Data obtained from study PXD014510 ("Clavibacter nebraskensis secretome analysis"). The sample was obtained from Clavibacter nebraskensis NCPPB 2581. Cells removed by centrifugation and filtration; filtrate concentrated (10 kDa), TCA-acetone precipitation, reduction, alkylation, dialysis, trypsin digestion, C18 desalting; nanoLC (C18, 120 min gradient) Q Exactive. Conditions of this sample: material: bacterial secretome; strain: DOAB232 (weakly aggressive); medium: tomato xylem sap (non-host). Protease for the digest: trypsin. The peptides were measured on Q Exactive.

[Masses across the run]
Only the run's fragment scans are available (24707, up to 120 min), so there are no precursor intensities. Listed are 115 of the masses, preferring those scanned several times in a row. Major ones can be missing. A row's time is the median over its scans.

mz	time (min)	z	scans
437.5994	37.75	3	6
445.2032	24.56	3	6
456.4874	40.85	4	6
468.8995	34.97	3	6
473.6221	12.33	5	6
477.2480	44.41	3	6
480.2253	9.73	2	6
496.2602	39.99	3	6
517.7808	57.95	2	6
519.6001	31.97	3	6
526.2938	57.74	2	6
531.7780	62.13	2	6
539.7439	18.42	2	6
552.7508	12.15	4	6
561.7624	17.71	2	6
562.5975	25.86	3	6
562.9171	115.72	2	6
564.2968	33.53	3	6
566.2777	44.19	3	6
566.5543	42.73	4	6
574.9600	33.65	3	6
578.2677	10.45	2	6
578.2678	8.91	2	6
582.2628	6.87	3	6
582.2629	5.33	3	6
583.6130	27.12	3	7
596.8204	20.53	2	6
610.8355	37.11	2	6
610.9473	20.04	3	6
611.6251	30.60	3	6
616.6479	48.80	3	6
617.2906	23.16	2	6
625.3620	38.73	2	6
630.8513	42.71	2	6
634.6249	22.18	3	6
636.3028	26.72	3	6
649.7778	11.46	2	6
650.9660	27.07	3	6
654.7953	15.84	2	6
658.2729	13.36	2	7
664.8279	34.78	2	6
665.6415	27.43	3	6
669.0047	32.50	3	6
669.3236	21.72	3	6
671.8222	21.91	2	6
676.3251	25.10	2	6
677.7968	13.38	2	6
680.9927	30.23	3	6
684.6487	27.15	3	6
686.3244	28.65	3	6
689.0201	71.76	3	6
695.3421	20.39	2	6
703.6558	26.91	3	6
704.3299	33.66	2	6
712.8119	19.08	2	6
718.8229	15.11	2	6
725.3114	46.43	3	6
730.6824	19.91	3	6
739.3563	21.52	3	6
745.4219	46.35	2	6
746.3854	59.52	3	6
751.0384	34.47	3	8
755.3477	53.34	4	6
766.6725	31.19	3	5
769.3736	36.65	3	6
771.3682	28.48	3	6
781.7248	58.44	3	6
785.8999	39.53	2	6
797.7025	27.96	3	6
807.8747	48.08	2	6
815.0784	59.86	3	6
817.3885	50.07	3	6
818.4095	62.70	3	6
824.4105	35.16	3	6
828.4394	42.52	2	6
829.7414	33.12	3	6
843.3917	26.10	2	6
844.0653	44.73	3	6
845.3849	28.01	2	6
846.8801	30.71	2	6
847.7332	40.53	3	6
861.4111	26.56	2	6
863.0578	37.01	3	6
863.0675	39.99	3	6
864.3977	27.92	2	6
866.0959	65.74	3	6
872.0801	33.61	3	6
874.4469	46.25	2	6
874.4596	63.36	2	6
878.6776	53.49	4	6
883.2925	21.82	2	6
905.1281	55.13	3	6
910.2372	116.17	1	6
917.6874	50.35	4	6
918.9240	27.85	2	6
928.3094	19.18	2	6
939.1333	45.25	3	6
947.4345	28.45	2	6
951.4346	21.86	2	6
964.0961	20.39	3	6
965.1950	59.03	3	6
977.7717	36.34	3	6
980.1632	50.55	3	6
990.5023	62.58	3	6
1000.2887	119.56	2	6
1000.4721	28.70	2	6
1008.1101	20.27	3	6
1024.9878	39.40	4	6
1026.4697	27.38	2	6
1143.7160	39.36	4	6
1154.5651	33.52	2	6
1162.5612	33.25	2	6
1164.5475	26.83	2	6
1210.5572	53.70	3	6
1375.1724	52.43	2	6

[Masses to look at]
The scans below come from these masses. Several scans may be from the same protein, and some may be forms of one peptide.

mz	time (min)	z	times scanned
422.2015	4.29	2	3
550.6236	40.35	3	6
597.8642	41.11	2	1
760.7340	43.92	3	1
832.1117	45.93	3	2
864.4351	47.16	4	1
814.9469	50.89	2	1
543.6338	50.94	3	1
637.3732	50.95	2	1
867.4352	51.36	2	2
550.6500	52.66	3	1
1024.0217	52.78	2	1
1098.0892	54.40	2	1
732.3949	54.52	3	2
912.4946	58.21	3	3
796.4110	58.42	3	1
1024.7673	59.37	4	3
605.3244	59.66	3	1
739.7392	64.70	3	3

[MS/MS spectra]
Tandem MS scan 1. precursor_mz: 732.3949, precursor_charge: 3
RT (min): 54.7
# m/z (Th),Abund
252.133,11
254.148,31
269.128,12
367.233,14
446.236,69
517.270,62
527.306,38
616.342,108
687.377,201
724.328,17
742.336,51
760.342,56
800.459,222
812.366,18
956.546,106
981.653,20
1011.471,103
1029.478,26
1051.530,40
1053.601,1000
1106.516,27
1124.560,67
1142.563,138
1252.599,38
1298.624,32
Top candidate: GSGTTEVGAPATIPGVLAVAGVDR (confidence 0.90)
Annotation: {"446.236": "y4", "517.270": "y5", "616.342": "y6", "687.377": "y7", "800.459": "y8", "956.546": "y10", "1053.601": "y11", "527.306": "y11(2+)", "760.342": "b9", "1029.478": "b12", "1142.563": "b13", "742.336": "b9-H2O", "1011.471": "b12-H2O", "1124.560": "b13-H2O", "254.148": "internal PGV", "367.233": "internal IPGV"}

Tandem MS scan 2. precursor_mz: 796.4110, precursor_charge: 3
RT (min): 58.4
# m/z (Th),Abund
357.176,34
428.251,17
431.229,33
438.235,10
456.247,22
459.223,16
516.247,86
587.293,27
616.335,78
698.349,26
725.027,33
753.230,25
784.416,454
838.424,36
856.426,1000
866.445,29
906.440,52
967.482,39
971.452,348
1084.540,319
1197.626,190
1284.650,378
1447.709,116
Top candidate: ADIGVIGGSGLYSLLDPATSTSHR (confidence 0.90)
Annotation: {"587.293": "y5", "856.426": "y8", "971.452": "y9", "1084.540": "y10", "1197.626": "y11", "1284.650": "y12", "1447.709": "y13", "357.176": "b4", "456.247": "b5", "838.424": "y8-H2O", "438.235": "b5-H2O", "428.251": "a5"}

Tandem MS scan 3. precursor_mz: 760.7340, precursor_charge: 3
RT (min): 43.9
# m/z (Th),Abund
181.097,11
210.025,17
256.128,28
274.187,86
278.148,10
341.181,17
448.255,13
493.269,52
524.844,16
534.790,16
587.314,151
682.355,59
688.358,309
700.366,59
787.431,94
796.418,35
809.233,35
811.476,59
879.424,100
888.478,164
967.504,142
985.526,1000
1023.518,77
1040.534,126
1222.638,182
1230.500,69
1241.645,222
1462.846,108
Top candidate: AYGPPTLPTAAPGTPTVTPTDVR (confidence 0.90)
Annotation: {"274.187": "y2", "587.314": "y5", "688.358": "y6", "787.431": "y7", "888.478": "y8", "985.526": "y9", "493.269": "y9(2+)", "700.366": "b7", "1040.534": "b11", "534.790": "y10-H2O(2+)", "1222.638": "y12-H2O", "682.355": "b7-H2O", "256.128": "internal PGT", "341.181": "internal PTAA"}

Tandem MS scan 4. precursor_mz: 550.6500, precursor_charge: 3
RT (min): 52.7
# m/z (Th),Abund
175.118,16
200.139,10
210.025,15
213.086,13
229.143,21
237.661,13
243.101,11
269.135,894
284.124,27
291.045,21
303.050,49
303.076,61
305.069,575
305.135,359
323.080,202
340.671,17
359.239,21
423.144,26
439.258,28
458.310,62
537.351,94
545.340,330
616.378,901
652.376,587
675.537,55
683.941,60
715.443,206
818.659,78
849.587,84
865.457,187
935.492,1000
Top candidate: GRPLIDPDAVASVLAR (confidence 0.99)
Annotation: {"175.118": "y1", "359.239": "y3", "458.310": "y4", "545.340": "y5", "616.378": "y6", "715.443": "y7", "537.351": "b5", "652.376": "b6", "935.492": "b9", "213.086": "internal DP", "284.124": "internal PDA"}

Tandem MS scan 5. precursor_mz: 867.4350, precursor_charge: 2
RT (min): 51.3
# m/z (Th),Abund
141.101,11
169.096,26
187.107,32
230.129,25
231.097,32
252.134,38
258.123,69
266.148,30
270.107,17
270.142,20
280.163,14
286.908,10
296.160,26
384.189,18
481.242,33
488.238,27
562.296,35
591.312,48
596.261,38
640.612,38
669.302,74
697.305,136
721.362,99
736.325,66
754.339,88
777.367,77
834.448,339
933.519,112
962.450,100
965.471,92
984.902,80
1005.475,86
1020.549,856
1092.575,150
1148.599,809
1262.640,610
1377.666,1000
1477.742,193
Top candidate: WAVDNGASVINMSLTR (confidence 0.99)
Annotation: {"721.362": "y6", "834.448": "y7", "933.519": "y8", "1020.549": "y9", "1148.599": "y11", "1262.640": "y12", "1377.666": "y13", "258.123": "b2", "697.305": "b7-NH3", "230.129": "a2", "169.096": "internal SV-H2O", "187.107": "internal SV"}

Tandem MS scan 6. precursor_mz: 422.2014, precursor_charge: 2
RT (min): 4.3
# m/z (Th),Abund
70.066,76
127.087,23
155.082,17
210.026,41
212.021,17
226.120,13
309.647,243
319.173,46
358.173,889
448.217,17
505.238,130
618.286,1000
Top candidate: AAEGPDAGR (confidence 0.30)
Annotation: {"70.066": "imm(P)"}

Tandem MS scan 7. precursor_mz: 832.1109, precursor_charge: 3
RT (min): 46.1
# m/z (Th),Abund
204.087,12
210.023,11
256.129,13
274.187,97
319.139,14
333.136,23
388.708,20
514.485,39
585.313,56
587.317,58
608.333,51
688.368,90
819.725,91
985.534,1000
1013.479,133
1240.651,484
Relative to scan 3, the neutral mass is about 214.13 Da heavier. The peaks in common include scan 3's y2, y5, y6 and y9.
Top candidate: ITAYGPPTLPTAAPGTPTVTPTDVR (confidence 0.60)
Annotation: {"274.187": "y2", "587.317": "y5", "688.368": "y6", "985.534": "y9", "1240.651": "y12", "585.313": "b6-H2O", "256.129": "internal PGT"}

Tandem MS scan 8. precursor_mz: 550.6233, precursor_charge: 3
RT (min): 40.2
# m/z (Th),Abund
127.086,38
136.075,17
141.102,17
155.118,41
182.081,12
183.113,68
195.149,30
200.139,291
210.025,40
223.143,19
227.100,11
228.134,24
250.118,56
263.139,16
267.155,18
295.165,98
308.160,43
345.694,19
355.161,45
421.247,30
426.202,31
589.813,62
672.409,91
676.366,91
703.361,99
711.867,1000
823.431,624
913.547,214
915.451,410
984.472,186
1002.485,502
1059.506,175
Top candidate: unassigned

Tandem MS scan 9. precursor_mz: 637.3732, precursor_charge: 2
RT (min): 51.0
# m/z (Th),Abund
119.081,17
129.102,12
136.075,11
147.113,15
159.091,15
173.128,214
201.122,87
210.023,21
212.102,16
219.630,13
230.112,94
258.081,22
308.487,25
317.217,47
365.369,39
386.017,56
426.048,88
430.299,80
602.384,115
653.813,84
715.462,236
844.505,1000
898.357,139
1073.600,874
Top candidate: TVTQELTALGLK (confidence 0.99)
Annotation: {"147.113": "y1", "317.217": "y3", "430.299": "y4", "602.384": "y6", "715.462": "y7", "844.505": "y8", "1073.600": "y10", "201.122": "b2", "129.102": "y1-H2O", "173.128": "a2", "212.102": "internal TQ-H2O", "230.112": "internal TQ"}

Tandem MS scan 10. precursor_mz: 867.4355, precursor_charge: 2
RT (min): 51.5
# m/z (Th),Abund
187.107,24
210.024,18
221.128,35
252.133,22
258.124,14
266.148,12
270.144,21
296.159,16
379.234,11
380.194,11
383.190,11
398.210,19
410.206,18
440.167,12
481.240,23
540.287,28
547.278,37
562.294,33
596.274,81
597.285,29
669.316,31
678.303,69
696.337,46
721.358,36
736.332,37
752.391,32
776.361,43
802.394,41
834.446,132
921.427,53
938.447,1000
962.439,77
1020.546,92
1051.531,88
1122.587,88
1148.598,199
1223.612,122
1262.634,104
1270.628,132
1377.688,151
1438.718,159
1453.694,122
The same precursor as scan 5 and at about the same time. Shared peaks include scan 5's b2, y6, y7, y9, y11, y12 and y13.
Top candidate: WAVDNGASVINMSLTR (confidence 0.90)
Annotation: {"721.358": "y6", "834.446": "y7", "1020.546": "y9", "1148.598": "y11", "1262.634": "y12", "1377.688": "y13", "258.124": "b2"}

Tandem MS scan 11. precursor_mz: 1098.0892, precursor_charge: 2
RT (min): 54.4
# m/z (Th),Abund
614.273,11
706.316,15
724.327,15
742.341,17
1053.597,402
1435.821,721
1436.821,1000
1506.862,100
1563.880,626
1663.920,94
Top candidate: GSGTTEVGAPATIPGVLAVAGVDR (confidence 0.60)
Annotation: {"1053.597": "y11", "1435.821": "y15", "1506.862": "y16", "1563.880": "y17", "614.273": "b7-H2O", "742.341": "b9-H2O", "1436.821": "y15 isotope"}

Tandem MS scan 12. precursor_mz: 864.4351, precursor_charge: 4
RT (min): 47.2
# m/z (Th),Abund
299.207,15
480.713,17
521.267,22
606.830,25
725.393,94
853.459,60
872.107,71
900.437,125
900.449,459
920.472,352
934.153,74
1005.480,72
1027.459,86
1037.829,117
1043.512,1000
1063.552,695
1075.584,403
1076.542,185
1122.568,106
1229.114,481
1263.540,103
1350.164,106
Top candidate: GAVVGGTDVSGVGSADGTKPVGASSEHGTMVASLLAGR (confidence 0.60)
Annotation: {"1075.584": "y11", "606.830": "y12(2+)", "920.472": "y19(2+)", "1063.552": "y22(2+)", "1350.164": "y29(2+)", "900.449": "y29(3+)", "1005.480": "y32(3+)", "1043.512": "y34(3+)", "1076.542": "y35(3+)", "900.437": "b11"}

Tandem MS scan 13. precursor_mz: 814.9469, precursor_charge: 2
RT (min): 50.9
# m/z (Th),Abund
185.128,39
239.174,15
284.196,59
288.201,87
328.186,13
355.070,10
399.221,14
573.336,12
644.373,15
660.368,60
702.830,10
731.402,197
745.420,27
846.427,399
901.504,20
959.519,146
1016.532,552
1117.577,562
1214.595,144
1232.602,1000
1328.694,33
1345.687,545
Top candidate: IAVIDTGIDASVADLR (confidence 0.99)
Annotation: {"288.201": "y2", "573.336": "y5", "660.368": "y6", "731.402": "y7", "846.427": "y8", "959.519": "y9", "1016.532": "y10", "1117.577": "y11", "1232.602": "y12", "1345.687": "y13", "185.128": "b2", "284.196": "b3", "1214.595": "y12-H2O", "328.186": "internal VID", "399.221": "internal AVID"}

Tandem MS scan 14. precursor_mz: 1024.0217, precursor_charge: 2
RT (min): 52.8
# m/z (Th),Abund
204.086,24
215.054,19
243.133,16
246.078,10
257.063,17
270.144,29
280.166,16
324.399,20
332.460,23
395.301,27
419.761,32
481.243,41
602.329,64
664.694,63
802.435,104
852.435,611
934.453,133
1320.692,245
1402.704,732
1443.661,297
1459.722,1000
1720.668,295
Top candidate: IETPFGPTSSEVTVGELAGR (confidence 0.90)
Annotation: {"602.329": "y6", "802.435": "y8", "1402.704": "y14", "1459.722": "y15", "852.435": "y17(2+)", "243.133": "b2"}

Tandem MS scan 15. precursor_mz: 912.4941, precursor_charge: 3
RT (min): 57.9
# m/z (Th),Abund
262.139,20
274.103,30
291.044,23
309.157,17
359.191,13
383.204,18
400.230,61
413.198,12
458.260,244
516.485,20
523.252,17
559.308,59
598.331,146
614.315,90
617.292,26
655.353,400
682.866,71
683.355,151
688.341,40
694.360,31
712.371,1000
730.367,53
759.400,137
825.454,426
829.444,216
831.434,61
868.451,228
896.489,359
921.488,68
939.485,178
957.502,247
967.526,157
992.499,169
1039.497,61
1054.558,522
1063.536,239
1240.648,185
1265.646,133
Top candidate: GTGTGSGVIGVAPAASVLSVSAALGGPTPGAR (confidence 0.90)
Annotation: {"400.230": "y4", "598.331": "y6", "655.353": "y7", "712.371": "y8", "825.454": "y9", "896.489": "y10", "967.526": "y11", "1240.648": "y14", "617.292": "b8", "730.367": "b9", "957.502": "b12", "1054.558": "b13", "383.204": "y4-NH3", "694.360": "y8-H2O", "868.451": "b11-H2O", "939.485": "b12-H2O", "1265.646": "b16-H2O"}
Looks chimeric with: SADIQVMAGDSPLAAATAAYAAQTPVDK/3 at m/z 911.78, with y2 262.139, b3 274.103, y4 458.260, y5 559.308, b6 614.315, y8 829.444, y9 992.499, y10 1063.536

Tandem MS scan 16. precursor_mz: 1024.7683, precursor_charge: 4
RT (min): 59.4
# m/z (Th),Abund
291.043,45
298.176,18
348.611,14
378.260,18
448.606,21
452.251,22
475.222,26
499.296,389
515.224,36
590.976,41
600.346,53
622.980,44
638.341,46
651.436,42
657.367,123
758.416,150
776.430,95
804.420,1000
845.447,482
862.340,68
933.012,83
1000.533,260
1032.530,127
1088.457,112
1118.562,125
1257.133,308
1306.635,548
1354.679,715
Top candidate: none found

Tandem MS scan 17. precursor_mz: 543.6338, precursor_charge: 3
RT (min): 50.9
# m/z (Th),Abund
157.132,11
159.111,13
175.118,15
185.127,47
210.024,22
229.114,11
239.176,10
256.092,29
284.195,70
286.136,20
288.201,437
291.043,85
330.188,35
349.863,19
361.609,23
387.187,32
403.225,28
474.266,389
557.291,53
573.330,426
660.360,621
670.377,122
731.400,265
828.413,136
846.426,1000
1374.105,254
Same neutral mass as scan 13, at another charge and at about the same time. Recurring here: that scan's b2, b3, y2, y5, y6, y7 and y8.
Top candidate: IAVIDTGIDASVADLR (confidence 0.99)
Annotation: {"175.118": "y1", "288.201": "y2", "403.225": "y3", "474.266": "y4", "573.330": "y5", "660.360": "y6", "731.400": "y7", "846.426": "y8", "185.127": "b2", "284.195": "b3", "670.377": "b7", "828.413": "y8-H2O", "157.132": "a2", "286.136": "internal GID", "387.187": "internal IDTG"}

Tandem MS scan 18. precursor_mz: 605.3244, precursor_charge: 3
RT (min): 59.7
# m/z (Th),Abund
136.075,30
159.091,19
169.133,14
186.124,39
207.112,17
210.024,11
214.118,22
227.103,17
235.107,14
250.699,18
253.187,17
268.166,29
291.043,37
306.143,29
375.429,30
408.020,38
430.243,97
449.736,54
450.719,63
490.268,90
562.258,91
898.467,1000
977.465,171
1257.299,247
Top candidate: AYAMPVAVLPSGIFYSK (confidence 0.60)
Annotation: {"898.467": "y8", "449.736": "y8(2+)", "235.107": "b2", "306.143": "b3", "207.112": "a2", "268.166": "internal PVA", "136.075": "imm(Y)"}

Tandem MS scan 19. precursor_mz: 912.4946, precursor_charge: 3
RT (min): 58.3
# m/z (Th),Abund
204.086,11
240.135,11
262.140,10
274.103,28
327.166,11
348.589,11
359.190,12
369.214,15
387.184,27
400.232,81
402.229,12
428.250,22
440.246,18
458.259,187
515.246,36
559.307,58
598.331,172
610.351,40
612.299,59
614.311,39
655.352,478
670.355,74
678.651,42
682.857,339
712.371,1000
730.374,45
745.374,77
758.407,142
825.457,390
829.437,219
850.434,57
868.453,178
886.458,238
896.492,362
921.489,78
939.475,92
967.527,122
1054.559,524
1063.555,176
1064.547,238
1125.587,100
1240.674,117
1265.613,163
The same precursor as scan 15 and at about the same time. Shared peaks include scan 15's y4, y6, y7, y8, y9, y10, y11 and y14.
Top candidate: GTGTGSGVIGVAPAASVLSVSAALGGPTPGAR (confidence 0.90)
Annotation: {"400.232": "y4", "598.331": "y6", "655.352": "y7", "712.371": "y8", "825.457": "y9", "896.492": "y10", "967.527": "y11", "1240.674": "y14", "730.374": "b9", "886.458": "b11", "1054.559": "b13", "1125.587": "b14", "440.246": "y10-NH3(2+)", "868.453": "b11-H2O", "939.475": "b12-H2O", "240.135": "internal APA", "327.166": "internal PAAS"}
Looks chimeric with: SADIQVMAGDSPLAAATAAYAAQTPVDK/3 at m/z 911.79, with y2 262.140, b3 274.103, b4 387.184, y4 458.259, b5 515.246, y5 559.307, b6 614.311, y7 758.407, y8 829.437

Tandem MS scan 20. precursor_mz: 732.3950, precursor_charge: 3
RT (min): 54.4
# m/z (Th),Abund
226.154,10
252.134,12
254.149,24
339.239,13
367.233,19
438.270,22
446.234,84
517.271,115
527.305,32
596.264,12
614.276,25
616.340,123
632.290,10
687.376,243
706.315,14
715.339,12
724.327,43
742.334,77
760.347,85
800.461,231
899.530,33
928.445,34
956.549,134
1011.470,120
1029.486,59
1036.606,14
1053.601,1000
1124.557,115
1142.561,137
Same precursor as scan 1 and at about the same time. Shared peaks include scan 1's y4, y5, y6, y7, y8, y10, y11 and y11(2+).
Top candidate: GSGTTEVGAPATIPGVLAVAGVDR (confidence 0.99)
Annotation: {"446.234": "y4", "517.271": "y5", "616.340": "y6", "687.376": "y7", "800.461": "y8", "899.530": "y9", "956.549": "y10", "1053.601": "y11", "527.305": "y11(2+)", "632.290": "b7", "760.347": "b9", "1029.486": "b12", "1142.561": "b13", "614.276": "b7-H2O", "742.334": "b9-H2O", "1011.470": "b12-H2O", "1124.557": "b13-H2O", "254.149": "internal PGV", "367.233": "internal IPGV", "438.270": "internal PGVLA"}

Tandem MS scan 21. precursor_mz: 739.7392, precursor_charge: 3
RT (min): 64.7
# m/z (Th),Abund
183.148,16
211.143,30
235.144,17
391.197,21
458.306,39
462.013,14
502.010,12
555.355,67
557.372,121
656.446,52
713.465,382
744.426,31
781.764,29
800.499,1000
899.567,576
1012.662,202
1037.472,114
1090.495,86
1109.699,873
Top candidate: YVQWSGTSGAAPLVSGVVALVR (confidence 0.90)
Annotation: {"458.306": "y4", "557.372": "y5", "656.446": "y6", "713.465": "y7", "800.499": "y8", "899.567": "y9", "1109.699": "y11", "555.355": "y11(2+)", "391.197": "b3", "1037.472": "b10", "1090.495": "b11-H2O", "235.144": "a2", "183.148": "internal PL-CO", "211.143": "internal PL"}

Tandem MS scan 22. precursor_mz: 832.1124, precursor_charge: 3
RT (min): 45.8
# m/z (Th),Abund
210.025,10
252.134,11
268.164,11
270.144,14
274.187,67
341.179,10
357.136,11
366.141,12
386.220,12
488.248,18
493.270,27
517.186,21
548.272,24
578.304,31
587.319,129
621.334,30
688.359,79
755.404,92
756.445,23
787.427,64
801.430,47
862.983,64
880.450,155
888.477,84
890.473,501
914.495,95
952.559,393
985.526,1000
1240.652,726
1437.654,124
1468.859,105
Compared with scan 3, this peptide measures about 214.14 Da heavier. Recurring here: that scan's y2, y5, y6, y7, y8, y9 and y9(2+). Shifted by that mass: that scan's b7 to 914.495 (b9 here).
Top candidate: ITAYGPPTLPTAAPGTPTVTPTDVR (confidence 0.90)
Annotation: {"274.187": "y2", "587.319": "y5", "688.359": "y6", "787.427": "y7", "888.477": "y8", "985.526": "y9", "493.270": "y9(2+)", "1240.652": "y12", "801.430": "b8", "914.495": "b9", "268.164": "b3-H2O", "488.248": "b5-H2O", "252.134": "internal GPP", "270.144": "internal PTA", "341.179": "internal PTAA"}

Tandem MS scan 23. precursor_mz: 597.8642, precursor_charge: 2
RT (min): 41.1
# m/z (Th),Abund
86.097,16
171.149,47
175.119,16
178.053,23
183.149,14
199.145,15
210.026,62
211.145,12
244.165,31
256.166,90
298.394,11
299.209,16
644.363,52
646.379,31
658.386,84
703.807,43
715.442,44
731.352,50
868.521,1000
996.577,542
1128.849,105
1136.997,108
Top candidate: VVGAPIIVVGDR (confidence 0.90)
Annotation: {"175.119": "y1", "658.386": "y6", "868.521": "y8", "996.577": "y10", "199.145": "b2", "256.166": "b3", "171.149": "a2", "183.149": "internal PI-CO", "211.145": "internal PI", "86.097": "imm(L/I)"}

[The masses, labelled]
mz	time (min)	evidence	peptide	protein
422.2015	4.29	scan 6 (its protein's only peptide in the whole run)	AAEGPDAGR (only a guess)	Hypothetical membrane protein (A0AAI8ZI11), if the peptide is right (rests on one peptide)
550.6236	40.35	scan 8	not assigned	-
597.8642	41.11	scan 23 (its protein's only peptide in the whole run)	VVGAPIIVVGDR	Thioredoxin-like fold domain-containing protein (A0AAI8ZJS9) (rests on one peptide)
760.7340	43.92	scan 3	AYGPPTLPTAAPGTPTVTPTDVR	pknA
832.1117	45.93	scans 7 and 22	ITAYGPPTLPTAAPGTPTVTPTDVR	pknA
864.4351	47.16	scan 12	GAVVGGTDVSGVGSADGTKPVGASSEHGTMVASLLAGR (uncertain)	Secreted serine peptidase family S8 (A0AAI8ZJP7), if the peptide is right
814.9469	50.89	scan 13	IAVIDTGIDASVADLR	Secreted serine peptidase family S8 (A0AAI8ZJP7)
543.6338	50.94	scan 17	IAVIDTGIDASVADLR	Secreted serine peptidase family S8 (A0AAI8ZJP7)
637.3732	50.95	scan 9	TVTQELTALGLK	pknA
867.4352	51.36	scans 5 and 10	WAVDNGASVINMSLTR	Secreted serine peptidase family S8 (A0AAI8ZJP7)
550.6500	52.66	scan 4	GRPLIDPDAVASVLAR	mtnP
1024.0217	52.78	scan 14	IETPFGPTSSEVTVGELAGR	mtnP
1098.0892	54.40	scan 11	GSGTTEVGAPATIPGVLAVAGVDR (uncertain)	Secreted serine peptidase family S8 (A0AAI8ZJP7), if the peptide is right
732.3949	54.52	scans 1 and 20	GSGTTEVGAPATIPGVLAVAGVDR	Secreted serine peptidase family S8 (A0AAI8ZJP7)
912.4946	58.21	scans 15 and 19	GTGTGSGVIGVAPAASVLSVSAALGGPTPGAR	Secreted serine peptidase family S8 (A0AAI8ZJP7)
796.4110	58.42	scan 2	ADIGVIGGSGLYSLLDPATSTSHR	mtnP
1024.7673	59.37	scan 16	not assigned	-
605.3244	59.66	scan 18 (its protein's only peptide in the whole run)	AYAMPVAVLPSGIFYSK (uncertain)	Sugar ABC transporter, substrate-binding protein (A0AAI8ZFY6), if the peptide is right (rests on one peptide)
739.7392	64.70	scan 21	YVQWSGTSGAAPLVSGVVALVR	Secreted serine peptidase family S8 (A0AAI8ZJP7)

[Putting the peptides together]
- Scans 1, 5, 10, 13, 15, 17, 19, 20 and 21: 5 peptides of Secreted serine peptidase family S8 (CMN_02235, A0AAI8ZJP7). These scans cover residues 69-84, 123-154, 166-181, 212-235 and 268-289 of its 427 residues. Scans 11 and 12 may belong here too.
- Scans 2, 4 and 14: 3 peptides of S-methyl-5'-thioadenosine phosphorylase (mtnP, A0AAI8ZJQ5). These scans cover residues 16-59 and 278-293 of its 303 residues.
- Scans 3, 9 and 22: 3 peptides of non-specific serine/threonine protein kinase (pknA, A0AAI8ZFG5). These scans cover residues 425-436 and 471-495 of its 634 residues. Scan 7 may belong here too.